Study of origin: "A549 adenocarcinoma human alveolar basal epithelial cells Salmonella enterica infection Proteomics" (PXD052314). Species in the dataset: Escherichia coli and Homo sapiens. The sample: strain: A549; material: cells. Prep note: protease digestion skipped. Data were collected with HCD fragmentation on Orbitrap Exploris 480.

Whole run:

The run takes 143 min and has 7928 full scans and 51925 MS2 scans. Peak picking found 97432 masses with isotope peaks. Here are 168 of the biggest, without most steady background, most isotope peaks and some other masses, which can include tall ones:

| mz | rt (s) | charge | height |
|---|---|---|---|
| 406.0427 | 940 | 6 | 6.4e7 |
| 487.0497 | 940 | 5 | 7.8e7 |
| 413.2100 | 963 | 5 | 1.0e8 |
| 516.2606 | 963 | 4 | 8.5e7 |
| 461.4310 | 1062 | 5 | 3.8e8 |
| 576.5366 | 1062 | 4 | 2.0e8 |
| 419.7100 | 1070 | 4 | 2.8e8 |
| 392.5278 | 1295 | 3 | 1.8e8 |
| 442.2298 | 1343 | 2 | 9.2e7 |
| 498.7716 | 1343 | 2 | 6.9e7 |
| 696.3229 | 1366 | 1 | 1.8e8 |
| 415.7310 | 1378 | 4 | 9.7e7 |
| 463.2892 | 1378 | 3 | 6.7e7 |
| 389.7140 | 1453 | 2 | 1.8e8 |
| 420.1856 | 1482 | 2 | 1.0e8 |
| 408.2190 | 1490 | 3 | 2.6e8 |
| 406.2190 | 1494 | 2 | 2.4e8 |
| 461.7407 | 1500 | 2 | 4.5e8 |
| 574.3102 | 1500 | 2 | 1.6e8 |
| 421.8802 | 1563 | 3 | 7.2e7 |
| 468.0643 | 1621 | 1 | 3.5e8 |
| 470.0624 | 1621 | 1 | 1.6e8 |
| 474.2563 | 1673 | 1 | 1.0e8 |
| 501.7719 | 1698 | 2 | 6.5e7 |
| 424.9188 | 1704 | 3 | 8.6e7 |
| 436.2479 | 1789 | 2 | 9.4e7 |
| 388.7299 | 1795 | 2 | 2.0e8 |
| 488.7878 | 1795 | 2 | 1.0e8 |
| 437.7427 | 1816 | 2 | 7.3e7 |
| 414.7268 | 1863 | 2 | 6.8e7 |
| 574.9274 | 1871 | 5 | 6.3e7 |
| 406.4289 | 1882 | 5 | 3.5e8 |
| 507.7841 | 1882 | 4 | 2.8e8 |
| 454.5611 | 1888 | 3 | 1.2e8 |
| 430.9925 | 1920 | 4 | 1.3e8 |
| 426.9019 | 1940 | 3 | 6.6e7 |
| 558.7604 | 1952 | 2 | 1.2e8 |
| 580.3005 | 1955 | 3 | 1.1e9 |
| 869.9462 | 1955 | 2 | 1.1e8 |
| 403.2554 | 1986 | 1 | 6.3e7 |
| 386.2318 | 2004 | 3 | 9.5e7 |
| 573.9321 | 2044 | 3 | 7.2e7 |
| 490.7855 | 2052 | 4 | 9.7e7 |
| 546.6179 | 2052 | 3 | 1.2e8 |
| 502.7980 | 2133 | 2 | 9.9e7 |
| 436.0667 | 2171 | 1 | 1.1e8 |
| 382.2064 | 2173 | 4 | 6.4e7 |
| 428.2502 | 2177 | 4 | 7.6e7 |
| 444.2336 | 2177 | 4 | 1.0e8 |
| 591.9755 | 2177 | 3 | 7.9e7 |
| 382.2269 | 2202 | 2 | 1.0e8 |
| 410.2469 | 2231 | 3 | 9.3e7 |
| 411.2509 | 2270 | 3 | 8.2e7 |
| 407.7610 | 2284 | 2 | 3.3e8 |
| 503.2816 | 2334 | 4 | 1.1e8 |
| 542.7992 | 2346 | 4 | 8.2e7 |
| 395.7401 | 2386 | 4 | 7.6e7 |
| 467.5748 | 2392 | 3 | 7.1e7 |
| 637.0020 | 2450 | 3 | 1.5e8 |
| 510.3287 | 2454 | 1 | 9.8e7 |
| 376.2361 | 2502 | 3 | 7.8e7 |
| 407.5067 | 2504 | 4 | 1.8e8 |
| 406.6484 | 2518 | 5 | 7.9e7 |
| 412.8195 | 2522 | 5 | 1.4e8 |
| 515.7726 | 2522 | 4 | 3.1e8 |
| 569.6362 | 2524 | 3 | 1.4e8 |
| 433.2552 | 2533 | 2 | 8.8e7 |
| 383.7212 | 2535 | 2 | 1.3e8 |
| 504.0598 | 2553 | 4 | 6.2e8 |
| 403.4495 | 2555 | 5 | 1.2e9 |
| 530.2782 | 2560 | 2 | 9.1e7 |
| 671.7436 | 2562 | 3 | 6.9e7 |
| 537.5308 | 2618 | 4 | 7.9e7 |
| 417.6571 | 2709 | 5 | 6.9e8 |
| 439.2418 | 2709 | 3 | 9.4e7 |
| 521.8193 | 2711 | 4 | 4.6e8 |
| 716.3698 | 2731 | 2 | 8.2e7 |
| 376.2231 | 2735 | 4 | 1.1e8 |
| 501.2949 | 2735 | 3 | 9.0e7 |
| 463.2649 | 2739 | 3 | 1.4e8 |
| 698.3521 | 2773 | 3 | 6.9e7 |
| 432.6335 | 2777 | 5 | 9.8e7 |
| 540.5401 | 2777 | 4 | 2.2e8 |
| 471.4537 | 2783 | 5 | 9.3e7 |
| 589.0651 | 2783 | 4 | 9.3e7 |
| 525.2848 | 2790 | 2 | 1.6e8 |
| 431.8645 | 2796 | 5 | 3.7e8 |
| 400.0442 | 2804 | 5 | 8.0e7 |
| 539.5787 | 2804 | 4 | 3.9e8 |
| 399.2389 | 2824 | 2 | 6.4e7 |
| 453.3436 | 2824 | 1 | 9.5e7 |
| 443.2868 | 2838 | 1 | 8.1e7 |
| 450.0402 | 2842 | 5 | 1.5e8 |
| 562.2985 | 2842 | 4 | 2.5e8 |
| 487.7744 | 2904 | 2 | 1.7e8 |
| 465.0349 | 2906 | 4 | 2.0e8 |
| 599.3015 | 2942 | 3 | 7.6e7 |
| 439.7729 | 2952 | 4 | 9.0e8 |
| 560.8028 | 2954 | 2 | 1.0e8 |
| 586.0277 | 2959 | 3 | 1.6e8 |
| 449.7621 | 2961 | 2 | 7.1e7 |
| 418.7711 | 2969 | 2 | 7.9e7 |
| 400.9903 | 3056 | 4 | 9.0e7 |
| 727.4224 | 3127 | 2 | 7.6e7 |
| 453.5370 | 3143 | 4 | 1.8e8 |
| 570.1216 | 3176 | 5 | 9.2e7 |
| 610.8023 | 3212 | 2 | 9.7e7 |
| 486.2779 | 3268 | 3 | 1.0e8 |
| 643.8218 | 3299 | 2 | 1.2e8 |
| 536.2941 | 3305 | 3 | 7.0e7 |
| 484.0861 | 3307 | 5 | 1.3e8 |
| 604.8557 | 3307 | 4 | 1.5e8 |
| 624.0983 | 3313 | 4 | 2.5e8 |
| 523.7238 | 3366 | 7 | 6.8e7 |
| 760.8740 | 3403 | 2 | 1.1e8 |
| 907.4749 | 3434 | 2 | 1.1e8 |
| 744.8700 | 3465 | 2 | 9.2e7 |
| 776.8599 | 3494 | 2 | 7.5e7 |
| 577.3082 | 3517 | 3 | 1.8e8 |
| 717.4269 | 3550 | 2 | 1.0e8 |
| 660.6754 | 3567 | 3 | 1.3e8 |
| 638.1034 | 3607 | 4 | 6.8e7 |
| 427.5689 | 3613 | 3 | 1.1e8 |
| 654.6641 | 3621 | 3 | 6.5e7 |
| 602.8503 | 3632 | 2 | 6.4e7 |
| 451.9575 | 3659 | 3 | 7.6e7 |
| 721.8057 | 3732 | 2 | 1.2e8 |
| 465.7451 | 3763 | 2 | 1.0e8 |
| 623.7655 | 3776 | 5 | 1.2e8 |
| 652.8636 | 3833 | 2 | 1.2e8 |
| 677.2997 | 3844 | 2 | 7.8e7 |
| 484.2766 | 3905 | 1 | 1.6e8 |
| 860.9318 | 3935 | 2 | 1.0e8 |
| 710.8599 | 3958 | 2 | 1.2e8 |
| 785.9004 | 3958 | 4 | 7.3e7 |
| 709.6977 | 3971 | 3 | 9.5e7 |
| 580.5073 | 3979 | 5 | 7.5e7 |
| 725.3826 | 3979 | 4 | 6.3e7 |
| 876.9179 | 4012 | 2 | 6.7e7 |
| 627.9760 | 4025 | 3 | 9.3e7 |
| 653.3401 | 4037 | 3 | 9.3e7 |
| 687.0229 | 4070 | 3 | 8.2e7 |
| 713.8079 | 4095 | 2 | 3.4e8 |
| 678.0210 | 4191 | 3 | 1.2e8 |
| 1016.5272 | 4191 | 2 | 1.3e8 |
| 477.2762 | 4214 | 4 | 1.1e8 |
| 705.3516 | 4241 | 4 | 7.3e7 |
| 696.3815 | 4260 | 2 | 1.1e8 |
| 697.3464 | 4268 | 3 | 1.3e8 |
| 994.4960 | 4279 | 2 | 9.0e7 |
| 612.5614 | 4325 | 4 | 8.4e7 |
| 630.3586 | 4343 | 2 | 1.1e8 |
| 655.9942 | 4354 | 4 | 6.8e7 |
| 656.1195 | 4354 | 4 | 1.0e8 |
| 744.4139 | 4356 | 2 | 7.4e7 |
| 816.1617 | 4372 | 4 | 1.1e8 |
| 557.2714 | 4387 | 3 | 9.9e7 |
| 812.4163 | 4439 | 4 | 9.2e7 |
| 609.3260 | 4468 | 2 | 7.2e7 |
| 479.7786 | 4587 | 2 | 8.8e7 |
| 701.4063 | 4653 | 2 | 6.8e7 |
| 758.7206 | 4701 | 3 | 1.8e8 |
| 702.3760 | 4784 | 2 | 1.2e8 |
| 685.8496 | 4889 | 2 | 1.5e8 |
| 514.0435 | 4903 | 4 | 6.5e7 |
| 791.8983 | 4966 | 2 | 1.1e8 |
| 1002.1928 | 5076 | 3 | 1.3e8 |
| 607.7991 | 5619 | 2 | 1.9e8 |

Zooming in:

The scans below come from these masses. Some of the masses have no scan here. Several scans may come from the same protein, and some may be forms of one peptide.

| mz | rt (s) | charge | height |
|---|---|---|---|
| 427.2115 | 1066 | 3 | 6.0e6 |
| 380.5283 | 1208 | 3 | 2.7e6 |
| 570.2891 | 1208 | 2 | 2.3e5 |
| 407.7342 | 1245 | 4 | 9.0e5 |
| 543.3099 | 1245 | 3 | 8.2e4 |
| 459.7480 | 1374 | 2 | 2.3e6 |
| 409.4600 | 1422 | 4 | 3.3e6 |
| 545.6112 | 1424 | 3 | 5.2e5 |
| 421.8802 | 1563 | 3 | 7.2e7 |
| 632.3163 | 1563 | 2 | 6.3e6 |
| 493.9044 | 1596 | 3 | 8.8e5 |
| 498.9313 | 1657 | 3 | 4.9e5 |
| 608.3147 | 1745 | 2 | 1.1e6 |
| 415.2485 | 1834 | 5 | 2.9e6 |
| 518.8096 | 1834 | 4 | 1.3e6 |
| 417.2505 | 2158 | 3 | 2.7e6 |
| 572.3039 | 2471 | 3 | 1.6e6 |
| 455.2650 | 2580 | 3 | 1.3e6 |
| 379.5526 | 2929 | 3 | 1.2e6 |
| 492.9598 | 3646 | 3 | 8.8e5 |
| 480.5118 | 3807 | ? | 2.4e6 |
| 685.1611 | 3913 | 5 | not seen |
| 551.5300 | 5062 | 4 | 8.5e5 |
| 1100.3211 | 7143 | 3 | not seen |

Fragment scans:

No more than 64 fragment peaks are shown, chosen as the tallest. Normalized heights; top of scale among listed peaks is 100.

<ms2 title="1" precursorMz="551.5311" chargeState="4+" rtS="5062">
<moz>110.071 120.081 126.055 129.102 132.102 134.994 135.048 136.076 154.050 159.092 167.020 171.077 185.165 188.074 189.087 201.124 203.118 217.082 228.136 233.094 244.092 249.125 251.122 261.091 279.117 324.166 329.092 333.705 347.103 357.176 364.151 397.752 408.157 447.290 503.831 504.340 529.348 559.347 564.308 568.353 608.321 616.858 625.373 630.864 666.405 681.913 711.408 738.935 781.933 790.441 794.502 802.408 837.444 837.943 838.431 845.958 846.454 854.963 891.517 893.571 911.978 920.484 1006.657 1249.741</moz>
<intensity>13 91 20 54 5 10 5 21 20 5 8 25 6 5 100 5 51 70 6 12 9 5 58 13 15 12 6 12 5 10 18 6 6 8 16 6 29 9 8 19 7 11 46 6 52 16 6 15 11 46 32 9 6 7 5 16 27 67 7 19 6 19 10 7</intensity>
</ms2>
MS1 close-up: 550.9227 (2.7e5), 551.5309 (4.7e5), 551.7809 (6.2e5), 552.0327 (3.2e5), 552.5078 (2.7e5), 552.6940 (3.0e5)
Peak identities: {"y1": 132.10, "y5": 529.35, "y6": 666.41, "y6++": 333.71, "y7": 794.50, "y7++": 397.75, "y8": 893.57, "y8++": 447.29, "y9": 1006.66, "y9++": 503.83, "y10++": 568.35, "y11": 1249.74, "y11++": 625.37, "y12++": 681.91, "y13++": 738.94, "y14++": 790.44, "y15++": 854.96, "y16++": 920.48, "b2": 217.08, "b3": 364.15, "y10-H2O++": 559.35, "y11-NH3++": 616.86, "y14-NH3++": 781.93, "y15-H2O++": 845.96, "y15-NH3++": 846.45, "y16-NH3++": 911.98, "a2": 189.09, "internal NL": 228.14, "internal ME-CO": 233.09, "internal NE": 244.09, "internal FM-CO": 251.12, "internal ME": 261.09, "internal FM": 279.12, "internal ECN-H2O": 329.09, "internal ECN": 347.10, "internal LNE": 357.18, "internal EFM": 408.16, "imm(H)": 110.07, "imm(F)": 120.08}
Possible identities:
* SEFMECNLNELVKHGLRAL - secure, 99%

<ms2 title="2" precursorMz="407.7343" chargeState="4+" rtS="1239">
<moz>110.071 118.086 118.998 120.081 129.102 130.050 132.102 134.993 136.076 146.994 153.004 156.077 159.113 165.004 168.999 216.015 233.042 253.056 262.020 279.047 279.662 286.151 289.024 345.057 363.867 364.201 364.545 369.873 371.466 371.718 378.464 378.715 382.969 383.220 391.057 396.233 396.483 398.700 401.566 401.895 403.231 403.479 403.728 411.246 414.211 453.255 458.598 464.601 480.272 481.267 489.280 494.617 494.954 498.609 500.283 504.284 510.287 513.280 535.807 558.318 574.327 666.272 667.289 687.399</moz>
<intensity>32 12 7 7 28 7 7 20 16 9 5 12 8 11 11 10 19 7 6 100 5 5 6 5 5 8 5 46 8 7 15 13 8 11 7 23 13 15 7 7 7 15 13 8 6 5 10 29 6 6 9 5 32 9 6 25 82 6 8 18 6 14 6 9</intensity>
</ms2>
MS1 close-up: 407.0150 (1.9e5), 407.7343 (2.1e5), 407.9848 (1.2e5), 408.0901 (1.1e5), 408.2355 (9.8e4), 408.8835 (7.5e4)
Peak identities: {"y1": 118.09, "y3": 411.25, "y4": 558.32, "y4++": 279.66, "b1": 130.05, "b2": 286.15, "b3": 414.21, "b4": 513.28, "b9++": 535.81, "b11++": 687.40, "b11+++": 458.60, "b12+++": 504.28, "y6-NH3++": 378.72, "y8-NH3++": 500.28, "precursor-H2O++++": 403.23, "precursor-NH3++++": 403.48, "imm(H)": 110.07, "imm(F)": 120.08, "precursor-NH3++++ isotope": 403.73}
Possible identities:
* (ac)-SRQVVRSSKFRHV - secure, 99%

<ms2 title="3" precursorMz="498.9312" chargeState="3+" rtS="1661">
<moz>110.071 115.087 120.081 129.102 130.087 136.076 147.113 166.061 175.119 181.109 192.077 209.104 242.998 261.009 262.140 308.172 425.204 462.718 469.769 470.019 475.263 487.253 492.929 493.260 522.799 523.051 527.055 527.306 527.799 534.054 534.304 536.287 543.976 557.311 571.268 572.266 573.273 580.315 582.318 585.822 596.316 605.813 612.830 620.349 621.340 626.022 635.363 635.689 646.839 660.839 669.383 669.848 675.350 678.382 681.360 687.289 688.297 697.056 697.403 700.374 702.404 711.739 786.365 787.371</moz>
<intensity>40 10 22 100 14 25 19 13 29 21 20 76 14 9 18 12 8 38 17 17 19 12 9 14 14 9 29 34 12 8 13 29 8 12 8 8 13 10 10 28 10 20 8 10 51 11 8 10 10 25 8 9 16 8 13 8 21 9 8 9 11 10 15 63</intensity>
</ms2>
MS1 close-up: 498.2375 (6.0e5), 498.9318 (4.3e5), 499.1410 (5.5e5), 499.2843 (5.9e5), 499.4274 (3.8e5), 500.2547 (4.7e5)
Peak identities: {"y1": 175.12, "y4": 580.32, "y5": 681.36, "y10++": 605.81, "b11++": 596.32, "b12++": 660.84, "y11-NH3++": 675.35, "precursor-H2O+++": 492.93, "precursor-NH3+++": 493.26, "imm(Y)": 136.08}
Possible identities:
* GARSQSARTYLER - probable, 90%

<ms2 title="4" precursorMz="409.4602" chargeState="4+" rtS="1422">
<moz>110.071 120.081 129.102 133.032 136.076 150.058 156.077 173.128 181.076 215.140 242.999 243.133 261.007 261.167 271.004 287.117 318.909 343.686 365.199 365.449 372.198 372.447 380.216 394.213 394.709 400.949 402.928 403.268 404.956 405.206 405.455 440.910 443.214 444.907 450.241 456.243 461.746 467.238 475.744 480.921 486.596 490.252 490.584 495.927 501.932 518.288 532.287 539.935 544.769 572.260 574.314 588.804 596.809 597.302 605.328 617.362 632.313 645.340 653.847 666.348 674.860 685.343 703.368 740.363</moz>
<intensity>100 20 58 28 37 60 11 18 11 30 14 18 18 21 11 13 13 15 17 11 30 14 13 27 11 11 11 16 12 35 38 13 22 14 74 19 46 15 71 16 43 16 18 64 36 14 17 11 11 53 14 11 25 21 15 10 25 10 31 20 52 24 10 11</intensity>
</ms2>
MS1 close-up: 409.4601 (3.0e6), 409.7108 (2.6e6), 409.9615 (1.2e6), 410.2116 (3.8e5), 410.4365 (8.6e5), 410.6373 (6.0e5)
Peak identities: {"y1": 150.06, "y2": 287.12, "y3": 443.21, "y4": 572.26, "y5": 685.34, "y9++": 588.80, "y10++": 632.31, "b3": 372.20, "b6++": 343.69, "b7++": 394.21, "b8++": 475.74, "b9++": 532.29, "b10++": 596.81, "b11++": 674.86, "b11+++": 450.24, "b12+++": 495.93, "y8-NH3++": 544.77, "b8-NH3++": 467.24, "b11-NH3++": 666.35, "precursor-H2O++++": 404.96, "precursor-NH3++++": 405.21, "internal LE-CO": 215.14, "internal LE": 243.13, "imm(H)": 110.07, "imm(Y)": 136.08, "precursor-NH3++++ isotope": 405.46}
Possible identities:
* RSQSARTYLERHM - secure, 99%

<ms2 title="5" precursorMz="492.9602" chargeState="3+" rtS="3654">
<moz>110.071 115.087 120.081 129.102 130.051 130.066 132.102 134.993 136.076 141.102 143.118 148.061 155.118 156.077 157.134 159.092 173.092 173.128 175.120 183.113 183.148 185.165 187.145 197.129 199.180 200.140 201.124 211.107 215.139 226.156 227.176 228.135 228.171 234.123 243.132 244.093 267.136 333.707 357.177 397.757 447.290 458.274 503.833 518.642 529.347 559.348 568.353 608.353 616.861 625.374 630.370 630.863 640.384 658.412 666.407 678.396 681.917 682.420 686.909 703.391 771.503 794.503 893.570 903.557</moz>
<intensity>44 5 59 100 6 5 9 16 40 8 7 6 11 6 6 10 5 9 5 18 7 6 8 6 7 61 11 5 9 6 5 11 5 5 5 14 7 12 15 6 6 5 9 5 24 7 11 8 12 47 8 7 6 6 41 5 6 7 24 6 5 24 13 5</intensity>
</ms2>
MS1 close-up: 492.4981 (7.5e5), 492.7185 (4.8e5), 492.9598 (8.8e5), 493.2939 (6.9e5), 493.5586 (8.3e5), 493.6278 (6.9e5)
Against scan 1, this peptide measures about 726.24 Da lighter. Recurring here: scan 1's y7, y7++, y8, y8++, y9++, y10++, y11++ and y12++.
Peak identities: {"y1": 132.10, "y5": 529.35, "y6": 666.41, "y6++": 333.71, "y7": 794.50, "y7++": 397.76, "y8": 893.57, "y8++": 447.29, "y9++": 503.83, "y10++": 568.35, "y11++": 625.37, "y12++": 681.92, "b2": 228.14, "y10-H2O++": 559.35, "y11-NH3++": 616.86, "b2-NH3": 211.11, "a2": 200.14, "internal LNE": 357.18, "imm(H)": 110.07, "y12++ isotope": 682.42}
Possible identities:
* NLNELVKHGLRAL - secure, 99%

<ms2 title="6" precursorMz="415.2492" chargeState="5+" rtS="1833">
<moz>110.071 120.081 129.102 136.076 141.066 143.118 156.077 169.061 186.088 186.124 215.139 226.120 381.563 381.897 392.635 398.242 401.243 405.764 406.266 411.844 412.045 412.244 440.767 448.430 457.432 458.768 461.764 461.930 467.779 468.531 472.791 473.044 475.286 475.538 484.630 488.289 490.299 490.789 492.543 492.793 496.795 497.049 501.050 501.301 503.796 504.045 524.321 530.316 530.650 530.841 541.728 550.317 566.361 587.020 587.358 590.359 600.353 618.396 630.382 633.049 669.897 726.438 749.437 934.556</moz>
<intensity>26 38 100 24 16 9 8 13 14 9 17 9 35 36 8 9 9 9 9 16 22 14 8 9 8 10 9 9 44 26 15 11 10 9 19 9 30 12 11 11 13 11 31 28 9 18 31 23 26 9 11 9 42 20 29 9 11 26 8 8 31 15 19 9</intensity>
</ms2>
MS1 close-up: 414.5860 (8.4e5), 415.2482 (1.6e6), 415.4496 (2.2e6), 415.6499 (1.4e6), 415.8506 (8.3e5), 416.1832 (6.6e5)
Peak identities: {"y4": 490.30, "y5": 618.40, "y6": 749.44, "y8": 934.56, "y8++": 467.78, "y9++": 524.32, "y11++": 669.90, "y12++": 726.44, "y12+++": 484.63, "y13+++": 530.32, "y15+++": 587.02, "b2": 186.09, "y2-H2O": 215.14, "y3-H2O++": 186.12, "y8-H2O++": 458.77, "b2-NH3": 169.06, "precursor-NH3^5": 411.84, "imm(H)": 110.07, "imm(Y)": 136.08, "precursor-NH3^5 isotope": 412.05, "precursor-NH3^5 2nd isotope": 412.24, "y13+++ isotope": 530.65, "y15+++ isotope": 587.36}
Possible identities:
* ANKAVHLYKLGKMKTRTL - secure, 99%

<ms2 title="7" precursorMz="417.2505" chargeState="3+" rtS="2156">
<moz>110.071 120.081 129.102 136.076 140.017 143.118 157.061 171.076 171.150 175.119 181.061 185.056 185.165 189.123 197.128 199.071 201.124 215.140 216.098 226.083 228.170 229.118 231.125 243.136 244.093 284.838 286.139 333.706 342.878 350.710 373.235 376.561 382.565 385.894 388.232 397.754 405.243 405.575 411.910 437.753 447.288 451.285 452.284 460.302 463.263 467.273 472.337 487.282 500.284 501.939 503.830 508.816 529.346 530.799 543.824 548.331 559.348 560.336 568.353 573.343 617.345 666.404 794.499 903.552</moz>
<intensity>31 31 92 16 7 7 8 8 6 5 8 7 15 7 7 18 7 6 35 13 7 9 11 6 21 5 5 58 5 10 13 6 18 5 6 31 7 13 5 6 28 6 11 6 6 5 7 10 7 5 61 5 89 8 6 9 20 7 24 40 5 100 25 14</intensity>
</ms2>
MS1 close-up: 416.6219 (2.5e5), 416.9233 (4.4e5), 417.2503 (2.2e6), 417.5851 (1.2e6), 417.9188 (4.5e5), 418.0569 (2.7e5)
Relative to scan 5, this peptide measures about 227.13 Da lighter. Recurring here: that scan's y5, y6, y6++, y7, y7++, y8++, y9++ and y10++.
Peak identities: {"y5": 529.35, "y6": 666.40, "y6++": 333.71, "y7": 794.50, "y7++": 397.75, "y8++": 447.29, "y9++": 503.83, "y10++": 568.35, "b2": 244.09, "y10-H2O++": 559.35, "b2-H2O": 226.08, "a2": 216.10, "internal EL-CO": 215.14, "internal VK": 228.17, "internal EL": 243.14, "imm(H)": 110.07}
Possible identities:
* NELVKHGLRAL - secure, 99%

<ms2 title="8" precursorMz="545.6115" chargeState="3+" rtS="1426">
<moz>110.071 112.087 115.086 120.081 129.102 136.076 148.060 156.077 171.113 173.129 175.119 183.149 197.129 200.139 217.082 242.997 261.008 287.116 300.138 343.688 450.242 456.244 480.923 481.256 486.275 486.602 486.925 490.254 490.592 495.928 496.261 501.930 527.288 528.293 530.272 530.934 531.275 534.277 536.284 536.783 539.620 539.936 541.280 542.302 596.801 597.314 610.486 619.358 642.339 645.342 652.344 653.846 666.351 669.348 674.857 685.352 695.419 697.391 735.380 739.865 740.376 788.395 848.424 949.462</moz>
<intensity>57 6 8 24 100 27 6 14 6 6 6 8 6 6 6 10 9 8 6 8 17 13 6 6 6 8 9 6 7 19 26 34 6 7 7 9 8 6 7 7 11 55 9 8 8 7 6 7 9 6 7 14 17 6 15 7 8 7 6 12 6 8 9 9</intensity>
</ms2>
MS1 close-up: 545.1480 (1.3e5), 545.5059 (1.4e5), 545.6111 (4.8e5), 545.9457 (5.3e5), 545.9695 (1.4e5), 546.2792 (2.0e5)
Same neutral mass as scan 4, at another charge and at about the same time. Recurring here: scan 4's b6++, b10++, b11++, y2 and y5.
Peak identities: {"y2": 287.12, "y5": 685.35, "y6": 848.42, "y7": 949.46, "y12++": 739.87, "b5": 530.27, "b6++": 343.69, "b10++": 596.80, "b11++": 674.86, "b6-NH3": 669.35, "b11-NH3++": 666.35, "precursor-NH3+++": 539.94, "imm(H)": 110.07, "imm(R-NH3)": 112.09, "imm(Y)": 136.08}
Possible identities:
* RSQSARTYLERHM - secure, 99%

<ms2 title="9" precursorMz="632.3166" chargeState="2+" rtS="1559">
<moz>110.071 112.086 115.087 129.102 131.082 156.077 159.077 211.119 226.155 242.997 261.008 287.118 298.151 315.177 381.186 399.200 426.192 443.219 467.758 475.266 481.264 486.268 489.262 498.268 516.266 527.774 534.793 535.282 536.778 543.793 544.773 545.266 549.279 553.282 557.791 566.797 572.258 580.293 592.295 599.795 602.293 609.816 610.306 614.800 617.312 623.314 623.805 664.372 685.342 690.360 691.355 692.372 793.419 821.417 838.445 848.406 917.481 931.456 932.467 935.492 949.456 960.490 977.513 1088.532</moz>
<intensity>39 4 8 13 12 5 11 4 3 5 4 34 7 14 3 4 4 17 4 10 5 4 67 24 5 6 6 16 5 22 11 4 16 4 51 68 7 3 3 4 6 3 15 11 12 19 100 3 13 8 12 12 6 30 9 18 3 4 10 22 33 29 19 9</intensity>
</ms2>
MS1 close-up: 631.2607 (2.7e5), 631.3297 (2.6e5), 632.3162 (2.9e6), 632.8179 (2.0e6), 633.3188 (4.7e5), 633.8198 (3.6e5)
Against scan 4, the neutral mass is about 371.19 Da lighter. Recurring here: that scan's y2, y3, y4 and y5. Shifted by that mass, divided by the ion's charge: that scan's b11++ to 489.26 (b8++ here).
Peak identities: {"y2": 287.12, "y3": 443.22, "y4": 572.26, "y5": 685.34, "y6": 848.41, "y7": 949.46, "y8++": 553.28, "b2": 159.08, "b3": 315.18, "b6": 692.37, "b7": 821.42, "b8": 977.51, "b8++": 489.26, "b9++": 557.79, "y3-NH3": 426.19, "y7-H2O": 931.46, "y8-NH3": 1088.53, "y8-NH3++": 544.77, "y9-NH3++": 580.29, "b3-NH3": 298.15, "b4-NH3": 399.20, "b8-NH3": 960.49, "b9-NH3++": 549.28, "a2": 131.08, "a7": 793.42, "precursor-H2O++": 623.31, "precursor-NH3++": 623.81, "imm(H)": 110.07, "imm(R-NH3)": 112.09}
Possible identities:
* SARTYLERHM - secure, 99%

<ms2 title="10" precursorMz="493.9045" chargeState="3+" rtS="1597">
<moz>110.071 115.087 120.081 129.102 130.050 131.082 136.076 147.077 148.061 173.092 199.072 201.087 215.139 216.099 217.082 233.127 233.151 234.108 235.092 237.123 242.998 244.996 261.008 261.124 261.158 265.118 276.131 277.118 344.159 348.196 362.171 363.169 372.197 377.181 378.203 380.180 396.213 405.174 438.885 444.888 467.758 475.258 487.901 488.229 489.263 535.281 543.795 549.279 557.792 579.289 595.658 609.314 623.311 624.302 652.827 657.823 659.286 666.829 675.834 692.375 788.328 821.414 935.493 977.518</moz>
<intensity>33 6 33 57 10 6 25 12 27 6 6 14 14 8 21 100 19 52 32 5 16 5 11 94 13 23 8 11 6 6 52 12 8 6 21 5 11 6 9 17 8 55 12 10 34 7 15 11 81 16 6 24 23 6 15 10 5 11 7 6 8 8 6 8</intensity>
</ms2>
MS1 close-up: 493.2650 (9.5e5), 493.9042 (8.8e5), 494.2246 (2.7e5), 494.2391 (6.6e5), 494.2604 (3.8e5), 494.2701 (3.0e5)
Against scan 9, the neutral mass is about 216.07 Da heavier. The peaks in common include scan 9's b6, b7, b8, b8++ and b9++. Shifted by that mass: scan 9's y3 to 659.29 (y5 here), y4 to 788.33 (y6 here).
Peak identities: {"y1": 148.06, "y2": 235.09, "y5": 659.29, "y6": 788.33, "b5": 579.29, "b6": 692.38, "b7": 821.41, "b8": 977.52, "b8++": 489.26, "b9++": 557.79, "b10++": 623.31, "b11++": 666.83, "y1-H2O": 130.05, "y2-H2O": 217.08, "b9-NH3++": 549.28, "b11-H2O++": 657.82, "a2": 131.08, "precursor-H2O+++": 487.90, "precursor-NH3+++": 488.23, "internal TYL": 378.20, "imm(H)": 110.07, "imm(Y)": 136.08}
Possible identities:
* SARTYLERHMSE - secure, 99%

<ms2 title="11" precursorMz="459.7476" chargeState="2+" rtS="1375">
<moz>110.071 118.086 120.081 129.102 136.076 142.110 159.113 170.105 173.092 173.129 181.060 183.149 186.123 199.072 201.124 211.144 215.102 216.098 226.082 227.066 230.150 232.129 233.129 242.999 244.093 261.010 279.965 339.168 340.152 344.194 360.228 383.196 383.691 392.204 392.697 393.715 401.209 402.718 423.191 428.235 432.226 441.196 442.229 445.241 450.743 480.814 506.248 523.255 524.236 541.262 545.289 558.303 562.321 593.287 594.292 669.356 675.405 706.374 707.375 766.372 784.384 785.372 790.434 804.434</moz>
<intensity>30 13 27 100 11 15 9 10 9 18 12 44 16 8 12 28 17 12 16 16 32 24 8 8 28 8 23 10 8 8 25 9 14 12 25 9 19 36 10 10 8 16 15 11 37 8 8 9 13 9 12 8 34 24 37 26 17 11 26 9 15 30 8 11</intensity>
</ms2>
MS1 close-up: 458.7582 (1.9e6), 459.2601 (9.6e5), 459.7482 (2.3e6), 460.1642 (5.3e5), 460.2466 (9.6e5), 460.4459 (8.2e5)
Peak identities: {"y1": 118.09, "y2": 232.13, "y3": 360.23, "y5": 562.32, "y6": 675.41, "y7": 790.43, "b2": 244.09, "b7++": 401.21, "y2-NH3": 215.10, "y5-NH3": 545.29, "b2-H2O": 226.08, "b2-NH3": 227.07, "b3-H2O": 339.17, "b3-NH3": 340.15, "b4-NH3": 441.20, "b5-H2O": 541.26, "b6-H2O": 669.36, "b7-NH3": 784.38, "b7-H2O++": 392.20, "b7-NH3++": 392.70, "a2": 216.10, "precursor-H2O++": 450.74, "internal TKN": 344.19, "internal TTKN": 445.24}
Possible identities:
* QDLTTKNV - secure, 99%

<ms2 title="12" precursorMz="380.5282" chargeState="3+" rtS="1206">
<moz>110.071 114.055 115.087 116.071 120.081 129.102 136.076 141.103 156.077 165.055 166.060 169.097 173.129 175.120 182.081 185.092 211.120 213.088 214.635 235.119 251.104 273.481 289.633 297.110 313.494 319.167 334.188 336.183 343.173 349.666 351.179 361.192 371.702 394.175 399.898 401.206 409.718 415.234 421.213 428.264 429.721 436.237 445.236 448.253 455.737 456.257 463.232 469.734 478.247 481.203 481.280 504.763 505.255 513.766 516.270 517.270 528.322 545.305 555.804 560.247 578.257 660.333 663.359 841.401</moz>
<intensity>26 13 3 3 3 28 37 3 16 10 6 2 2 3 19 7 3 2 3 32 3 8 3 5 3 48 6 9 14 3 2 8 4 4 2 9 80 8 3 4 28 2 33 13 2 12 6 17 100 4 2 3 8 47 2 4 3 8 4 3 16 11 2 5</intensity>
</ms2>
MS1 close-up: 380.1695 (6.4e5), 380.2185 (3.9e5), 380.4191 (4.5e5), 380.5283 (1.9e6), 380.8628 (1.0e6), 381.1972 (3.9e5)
Peak identities: {"y1": 156.08, "y4": 516.27, "y6++": 401.21, "y7++": 429.72, "y8++": 478.25, "y8+++": 319.17, "y9++": 513.77, "b1": 114.06, "b2": 185.09, "y7-NH3": 841.40, "y8-NH3++": 469.73, "y9-H2O++": 504.76, "y9-NH3++": 505.26, "internal GER": 343.17, "imm(H)": 110.07, "imm(F)": 120.08}
Possible identities:
* (ac)-AAPGERGRFH - probable, 95%

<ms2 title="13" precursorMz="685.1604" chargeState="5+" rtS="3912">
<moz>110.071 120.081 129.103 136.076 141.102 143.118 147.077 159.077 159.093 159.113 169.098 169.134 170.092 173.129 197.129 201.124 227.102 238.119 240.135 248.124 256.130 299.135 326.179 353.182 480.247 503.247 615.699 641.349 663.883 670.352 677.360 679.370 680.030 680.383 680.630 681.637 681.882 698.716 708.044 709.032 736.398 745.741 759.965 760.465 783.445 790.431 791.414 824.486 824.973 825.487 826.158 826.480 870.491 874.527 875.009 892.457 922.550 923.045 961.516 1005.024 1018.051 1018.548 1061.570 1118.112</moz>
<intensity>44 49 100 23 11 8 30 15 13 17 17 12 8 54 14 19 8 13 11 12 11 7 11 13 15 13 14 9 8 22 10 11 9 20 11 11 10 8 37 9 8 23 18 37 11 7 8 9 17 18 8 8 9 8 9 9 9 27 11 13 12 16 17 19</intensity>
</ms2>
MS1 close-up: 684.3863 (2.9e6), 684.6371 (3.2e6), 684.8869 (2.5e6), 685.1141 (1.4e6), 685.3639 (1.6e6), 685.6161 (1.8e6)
Peak identities: no ion series assigned
Possible identities: unknown

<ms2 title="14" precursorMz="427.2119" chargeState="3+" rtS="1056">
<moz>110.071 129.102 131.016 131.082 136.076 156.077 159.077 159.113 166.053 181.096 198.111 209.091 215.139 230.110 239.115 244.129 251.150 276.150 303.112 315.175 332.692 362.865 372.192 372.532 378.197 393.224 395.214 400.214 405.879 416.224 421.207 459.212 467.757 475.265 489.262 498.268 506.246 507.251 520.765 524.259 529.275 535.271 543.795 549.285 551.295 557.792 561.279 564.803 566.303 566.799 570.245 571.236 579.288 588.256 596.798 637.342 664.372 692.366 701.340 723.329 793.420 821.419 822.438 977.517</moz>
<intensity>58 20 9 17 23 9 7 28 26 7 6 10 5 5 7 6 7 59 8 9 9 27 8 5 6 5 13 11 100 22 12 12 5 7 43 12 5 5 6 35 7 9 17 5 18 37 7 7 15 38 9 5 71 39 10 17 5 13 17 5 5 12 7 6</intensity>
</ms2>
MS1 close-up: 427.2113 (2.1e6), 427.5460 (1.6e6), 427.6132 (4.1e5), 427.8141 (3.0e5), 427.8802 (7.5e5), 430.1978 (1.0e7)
Against scan 9, this peptide measures about 16.00 Da heavier. The peaks in common include that scan's b2, b3, b6, b7, b8, b8++ and b9++. Shifted by that mass, divided by the ion's charge: that scan's y2 to 303.11, y3 to 459.21, y4 to 588.26, y5 to 701.34, y8++ to 561.28.
Peak identities: {"y1": 166.05, "y2": 303.11, "y3": 459.21, "y3++": 230.11, "y4": 588.26, "y5": 701.34, "y8++": 561.28, "y9++": 596.80, "b2": 159.08, "b3": 315.18, "b4": 416.22, "b5": 579.29, "b6": 692.37, "b7": 821.42, "b8": 977.52, "b8++": 489.26, "b9++": 557.79, "y2-CH4SO": 239.12, "y3-CH4SO": 395.21, "y3-CH4SO++": 198.11, "y4-CH4SO": 524.26, "y4-H2O": 570.25, "y5-CH4SO": 637.34, "y9-CH4SO++": 564.80, "a2": 131.08, "a5": 551.30, "a7": 793.42, "precursor-CH4SO+++": 405.88, "precursor-H2O+++": 421.21, "imm(H)": 110.07, "imm(Y)": 136.08}
Possible identities:
* SARTYLERHM(ox) - secure, 99%

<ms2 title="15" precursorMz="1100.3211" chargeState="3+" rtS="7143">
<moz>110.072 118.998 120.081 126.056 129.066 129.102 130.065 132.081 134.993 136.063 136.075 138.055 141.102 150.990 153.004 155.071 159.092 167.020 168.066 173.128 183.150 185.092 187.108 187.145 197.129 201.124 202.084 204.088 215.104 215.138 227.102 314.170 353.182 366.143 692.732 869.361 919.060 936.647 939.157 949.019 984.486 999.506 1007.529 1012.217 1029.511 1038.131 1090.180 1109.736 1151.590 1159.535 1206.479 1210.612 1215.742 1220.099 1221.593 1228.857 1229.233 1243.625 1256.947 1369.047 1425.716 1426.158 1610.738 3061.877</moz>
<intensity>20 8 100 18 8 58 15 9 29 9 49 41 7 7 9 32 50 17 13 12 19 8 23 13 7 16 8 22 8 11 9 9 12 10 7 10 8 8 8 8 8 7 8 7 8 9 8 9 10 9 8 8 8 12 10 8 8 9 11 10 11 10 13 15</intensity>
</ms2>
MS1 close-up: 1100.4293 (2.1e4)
Peak identities: no ion series assigned
Possible identities: unassigned

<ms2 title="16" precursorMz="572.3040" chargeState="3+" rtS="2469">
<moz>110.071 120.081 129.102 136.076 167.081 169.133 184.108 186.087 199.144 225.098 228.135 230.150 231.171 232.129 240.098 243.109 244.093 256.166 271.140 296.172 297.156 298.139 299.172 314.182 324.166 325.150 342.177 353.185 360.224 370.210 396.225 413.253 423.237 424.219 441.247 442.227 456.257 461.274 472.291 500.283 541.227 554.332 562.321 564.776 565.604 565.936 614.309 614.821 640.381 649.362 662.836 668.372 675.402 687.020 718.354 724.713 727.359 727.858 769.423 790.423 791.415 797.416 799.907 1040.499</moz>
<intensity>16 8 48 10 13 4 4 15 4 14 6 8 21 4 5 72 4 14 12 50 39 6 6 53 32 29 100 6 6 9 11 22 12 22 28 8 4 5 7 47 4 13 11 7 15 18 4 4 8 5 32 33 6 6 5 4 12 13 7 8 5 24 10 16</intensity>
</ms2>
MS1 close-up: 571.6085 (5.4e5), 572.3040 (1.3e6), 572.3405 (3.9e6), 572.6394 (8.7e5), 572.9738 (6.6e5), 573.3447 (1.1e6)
Relative to scan 11, the neutral mass is about 796.41 Da heavier. Shared peaks include scan 11's y2, y3, y5, y6 and y7. Shifted by that mass: that scan's b2 to 1040.50 (b9 here).
Peak identities: {"y2": 232.13, "y3": 360.22, "y4": 461.27, "y5": 562.32, "y6": 675.40, "y7": 790.42, "b4": 500.28, "b5++": 299.17, "b6": 668.37, "b7": 797.42, "b9": 1040.50, "a4": 472.29, "a6": 640.38, "a7": 769.42}
Possible identities:
* RETLPAEQDLTTKNV - secure, 99%

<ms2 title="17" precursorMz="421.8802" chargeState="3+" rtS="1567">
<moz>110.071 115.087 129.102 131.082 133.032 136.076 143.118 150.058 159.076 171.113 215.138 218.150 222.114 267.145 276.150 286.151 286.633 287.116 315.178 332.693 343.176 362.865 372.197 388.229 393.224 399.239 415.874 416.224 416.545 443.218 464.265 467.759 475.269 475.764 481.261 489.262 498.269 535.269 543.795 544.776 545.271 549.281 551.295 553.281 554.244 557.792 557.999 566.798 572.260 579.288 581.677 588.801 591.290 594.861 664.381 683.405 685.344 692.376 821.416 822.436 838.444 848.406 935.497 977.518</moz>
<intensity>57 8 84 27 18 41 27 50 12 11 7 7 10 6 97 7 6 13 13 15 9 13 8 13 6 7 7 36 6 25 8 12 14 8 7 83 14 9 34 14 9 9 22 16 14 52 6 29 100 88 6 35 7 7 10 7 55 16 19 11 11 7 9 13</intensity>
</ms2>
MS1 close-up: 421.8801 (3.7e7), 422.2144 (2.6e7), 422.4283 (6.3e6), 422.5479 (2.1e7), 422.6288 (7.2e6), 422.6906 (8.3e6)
Same neutral mass as scan 9, at another charge and at about the same time. The peaks in common include that scan's b8++, b9++, y2, y3, y4, y5, y6 and y8++.
Peak identities: {"y1": 150.06, "y2": 287.12, "y3": 443.22, "y3++": 222.11, "y4": 572.26, "y4++": 286.63, "y5": 685.34, "y5++": 343.18, "y6": 848.41, "y8++": 553.28, "y9++": 588.80, "b2": 159.08, "b3": 315.18, "b4": 416.22, "b5": 579.29, "b6": 692.38, "b7": 821.42, "b8": 977.52, "b8++": 489.26, "b9++": 557.79, "y4-H2O": 554.24, "b9-NH3++": 549.28, "a2": 131.08, "a4": 388.23, "a5": 551.30, "a6": 664.38, "precursor-H2O+++": 415.87, "internal ER": 286.15, "imm(H)": 110.07, "imm(Y)": 136.08}
Possible identities:
* SARTYLERHM - secure, 99%

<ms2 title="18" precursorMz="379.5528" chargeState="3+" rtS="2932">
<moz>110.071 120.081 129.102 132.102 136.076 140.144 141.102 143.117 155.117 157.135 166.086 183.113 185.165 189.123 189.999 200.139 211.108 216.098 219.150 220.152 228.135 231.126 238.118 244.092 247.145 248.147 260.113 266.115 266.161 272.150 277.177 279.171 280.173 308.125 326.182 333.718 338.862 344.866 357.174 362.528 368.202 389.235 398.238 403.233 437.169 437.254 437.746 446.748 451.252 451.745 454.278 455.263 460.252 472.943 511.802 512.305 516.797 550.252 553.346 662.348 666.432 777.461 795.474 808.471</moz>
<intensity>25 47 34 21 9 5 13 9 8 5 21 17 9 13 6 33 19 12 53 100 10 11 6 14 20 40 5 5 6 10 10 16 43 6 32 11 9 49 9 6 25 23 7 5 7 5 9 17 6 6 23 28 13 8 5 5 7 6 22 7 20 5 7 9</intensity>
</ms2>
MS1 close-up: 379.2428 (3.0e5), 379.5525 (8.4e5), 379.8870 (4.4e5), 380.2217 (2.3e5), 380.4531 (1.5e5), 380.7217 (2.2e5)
Compared with scan 5, this peptide measures about 340.22 Da lighter. Recurring here: that scan's b2 and y1. Shifted by that mass, divided by the ion's charge: scan 5's y5 to 189.12 (y2 here), y6 to 326.18 (y3 here), y7 to 454.28 (y4 here), y8 to 553.35 (y5 here), y8++ to 277.18 (y5++ here).
Peak identities: {"y1": 132.10, "y2": 189.12, "y3": 326.18, "y4": 454.28, "y5": 553.35, "y5++": 277.18, "y6": 666.43, "y6++": 333.72, "y7": 795.47, "y7++": 398.24, "y8++": 455.26, "y9++": 511.80, "b2": 228.14, "y4-NH3": 437.25, "y7-H2O": 777.46, "y7-H2O++": 389.24, "y8-NH3++": 446.75, "b2-NH3": 211.11, "a2": 200.14, "internal LNE": 357.17, "imm(H)": 110.07, "y9++ isotope": 512.31}
Possible identities:
* NLNELVKHGL - secure, 99%

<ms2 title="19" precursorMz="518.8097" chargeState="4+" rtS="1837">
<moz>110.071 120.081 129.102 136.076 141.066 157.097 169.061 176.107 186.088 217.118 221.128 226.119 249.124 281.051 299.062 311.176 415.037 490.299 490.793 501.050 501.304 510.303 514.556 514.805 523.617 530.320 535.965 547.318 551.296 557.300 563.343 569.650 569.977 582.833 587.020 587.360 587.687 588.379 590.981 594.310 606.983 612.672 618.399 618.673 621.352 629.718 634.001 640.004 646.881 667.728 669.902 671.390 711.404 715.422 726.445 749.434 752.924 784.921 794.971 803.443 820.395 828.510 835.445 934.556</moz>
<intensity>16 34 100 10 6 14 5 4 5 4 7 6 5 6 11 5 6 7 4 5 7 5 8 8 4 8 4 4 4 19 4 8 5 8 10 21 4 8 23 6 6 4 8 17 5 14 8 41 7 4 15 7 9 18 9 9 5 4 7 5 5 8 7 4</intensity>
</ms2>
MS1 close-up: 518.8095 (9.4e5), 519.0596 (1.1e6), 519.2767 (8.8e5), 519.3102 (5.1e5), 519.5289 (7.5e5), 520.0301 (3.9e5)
The same neutral mass as scan 6, at another charge and at about the same time. The peaks in common include that scan's y4, y5, y6, y8, y11++, y12++, y13+++ and y15+++.
Peak identities: {"y4": 490.30, "y5": 618.40, "y6": 749.43, "y8": 934.56, "y10++": 588.38, "y11++": 669.90, "y12++": 726.45, "y13++": 794.97, "y13+++": 530.32, "y14+++": 563.34, "y15+++": 587.02, "y16+++": 629.72, "y17+++": 667.73, "y17++++": 501.05, "b2": 186.09, "b6": 621.35, "b6++": 311.18, "b2-NH3": 169.06, "precursor-NH3++++": 514.56, "imm(H)": 110.07, "imm(Y)": 136.08, "y17++++ isotope": 501.30, "precursor-NH3++++ isotope": 514.81}
Possible identities:
* ANKAVHLYKLGKMKTRTL - secure, 99%

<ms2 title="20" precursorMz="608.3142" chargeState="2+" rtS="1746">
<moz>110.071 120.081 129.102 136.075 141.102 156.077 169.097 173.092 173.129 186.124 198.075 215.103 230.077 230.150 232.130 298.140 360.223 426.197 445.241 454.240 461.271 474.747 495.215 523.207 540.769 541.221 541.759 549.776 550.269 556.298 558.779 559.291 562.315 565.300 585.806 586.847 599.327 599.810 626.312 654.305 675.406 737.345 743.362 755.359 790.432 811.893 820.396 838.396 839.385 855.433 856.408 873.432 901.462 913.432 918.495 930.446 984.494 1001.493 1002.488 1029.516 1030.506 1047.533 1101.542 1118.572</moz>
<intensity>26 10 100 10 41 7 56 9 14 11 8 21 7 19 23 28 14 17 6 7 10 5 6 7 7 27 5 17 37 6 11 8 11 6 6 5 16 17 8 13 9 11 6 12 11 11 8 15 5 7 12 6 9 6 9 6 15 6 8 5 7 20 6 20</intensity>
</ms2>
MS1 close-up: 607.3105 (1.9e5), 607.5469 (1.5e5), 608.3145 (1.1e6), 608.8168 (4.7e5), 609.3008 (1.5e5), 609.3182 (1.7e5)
Compared with scan 11, the neutral mass is about 297.13 Da heavier. Shared peaks include scan 11's y2, y3, y5, y6 and y7. Moved by the same mass, divided by the ion's charge: that scan's b2 to 541.22 (b5 here), b7++ to 549.78 (b10++ here).
Peak identities: {"y2": 232.13, "y3": 360.22, "y4": 461.27, "y5": 562.32, "y6": 675.41, "y7": 790.43, "y8": 918.50, "y9": 1047.53, "y10": 1118.57, "b2": 169.10, "b3": 298.14, "b4": 426.20, "b5": 541.22, "b6": 654.31, "b7": 755.36, "b8": 856.41, "b9": 984.49, "b10++": 549.78, "y2-NH3": 215.10, "y8-NH3": 901.46, "y9-H2O": 1029.52, "y9-NH3": 1030.51, "y10-NH3": 1101.54, "b5-H2O": 523.21, "b7-H2O": 737.35, "b8-H2O": 838.40, "b8-NH3": 839.39, "b10-H2O++": 540.77, "a2": 141.10, "a6": 626.31, "precursor-NH3++": 599.81, "internal TK": 230.15, "internal TTKN": 445.24}
Possible identities:
* PAEQDLTTKNV - secure, 99%

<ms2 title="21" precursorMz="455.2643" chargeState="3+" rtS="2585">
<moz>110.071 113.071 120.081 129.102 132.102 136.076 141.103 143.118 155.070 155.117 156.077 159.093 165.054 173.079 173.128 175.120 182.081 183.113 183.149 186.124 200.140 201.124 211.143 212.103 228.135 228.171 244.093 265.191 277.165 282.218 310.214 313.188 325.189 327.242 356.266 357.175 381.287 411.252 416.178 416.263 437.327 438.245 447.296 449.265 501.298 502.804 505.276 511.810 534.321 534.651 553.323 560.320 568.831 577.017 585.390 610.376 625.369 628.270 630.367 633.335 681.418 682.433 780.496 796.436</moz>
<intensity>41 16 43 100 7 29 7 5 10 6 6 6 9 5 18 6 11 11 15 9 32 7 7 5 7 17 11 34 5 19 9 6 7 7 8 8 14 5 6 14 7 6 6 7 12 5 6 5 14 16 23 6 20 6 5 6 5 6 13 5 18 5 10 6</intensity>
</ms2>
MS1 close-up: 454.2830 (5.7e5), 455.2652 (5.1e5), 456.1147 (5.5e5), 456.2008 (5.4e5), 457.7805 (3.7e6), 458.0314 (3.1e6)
Compared with scan 5, the neutral mass is about 113.09 Da lighter. The peaks in common include that scan's b2. Shifted by that mass, divided by the ion's charge: scan 5's y5 to 416.26 (y4 here), y6 to 553.32 (y5 here), y6++ to 277.17 (y5++ here), y7 to 681.42 (y6 here), y8 to 780.50 (y7 here).
Peak identities: {"y4": 416.26, "y5": 553.32, "y5++": 277.17, "y6": 681.42, "y7": 780.50, "y9++": 511.81, "y10++": 568.83, "y11++": 625.37, "b2": 228.14, "y9-H2O++": 502.80, "y10-NH3++": 560.32, "a2": 200.14, "precursor-H2O+++": 449.27, "internal LNE": 357.18, "imm(H)": 110.07}
Possible identities:
* NLNELVKHGLRA - secure, 99%

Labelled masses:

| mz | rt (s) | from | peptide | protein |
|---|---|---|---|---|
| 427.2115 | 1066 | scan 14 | SARTYLERHM(ox) | PSMA1 |
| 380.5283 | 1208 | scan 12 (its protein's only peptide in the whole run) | (ac)-AAPGERGRFH | GFER (rests on one peptide) |
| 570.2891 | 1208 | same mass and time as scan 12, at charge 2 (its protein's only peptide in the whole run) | (ac)-AAPGERGRFH | GFER (rests on one peptide) |
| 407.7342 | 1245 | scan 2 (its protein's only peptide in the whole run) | (ac)-SRQVVRSSKFRHV | CORO1A (rests on one peptide) |
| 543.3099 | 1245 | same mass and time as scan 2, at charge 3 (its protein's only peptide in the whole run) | (ac)-SRQVVRSSKFRHV | CORO1A (rests on one peptide) |
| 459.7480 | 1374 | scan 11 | QDLTTKNV | PSMA1 |
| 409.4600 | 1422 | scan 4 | RSQSARTYLERHM | PSMA1 |
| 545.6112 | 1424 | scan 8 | RSQSARTYLERHM | PSMA1 |
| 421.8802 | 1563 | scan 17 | SARTYLERHM | PSMA1 |
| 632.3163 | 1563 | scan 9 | SARTYLERHM | PSMA1 |
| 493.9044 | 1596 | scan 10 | SARTYLERHMSE | PSMA1 |
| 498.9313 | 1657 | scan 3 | GARSQSARTYLER | PSMA1 |
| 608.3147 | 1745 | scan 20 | PAEQDLTTKNV | PSMA1 |
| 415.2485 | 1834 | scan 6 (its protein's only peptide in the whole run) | ANKAVHLYKLGKMKTRTL | TPRKB (rests on one peptide) |
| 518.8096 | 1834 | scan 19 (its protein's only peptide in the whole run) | ANKAVHLYKLGKMKTRTL | TPRKB (rests on one peptide) |
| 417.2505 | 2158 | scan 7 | NELVKHGLRAL | PSMA1 |
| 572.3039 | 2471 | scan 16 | RETLPAEQDLTTKNV | PSMA1 |
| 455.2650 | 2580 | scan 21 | NLNELVKHGLRA | PSMA1 |
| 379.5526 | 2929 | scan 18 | NLNELVKHGL | PSMA1 |
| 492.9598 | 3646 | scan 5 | NLNELVKHGLRAL | PSMA1 |
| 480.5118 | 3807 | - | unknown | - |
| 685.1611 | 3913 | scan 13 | unknown | - |
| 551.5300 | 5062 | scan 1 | SEFMECNLNELVKHGLRAL | PSMA1 |
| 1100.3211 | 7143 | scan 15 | unknown | - |

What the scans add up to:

- Scans 1, 3, 4, 5, 7, 8, 9, 10, 11, 14, 16, 17, 18, 20 and 21: 12 peptides of Proteasome subunit alpha type-1 (PSMA1, P25786). These scans cover residues 162-210 of its 263 residues.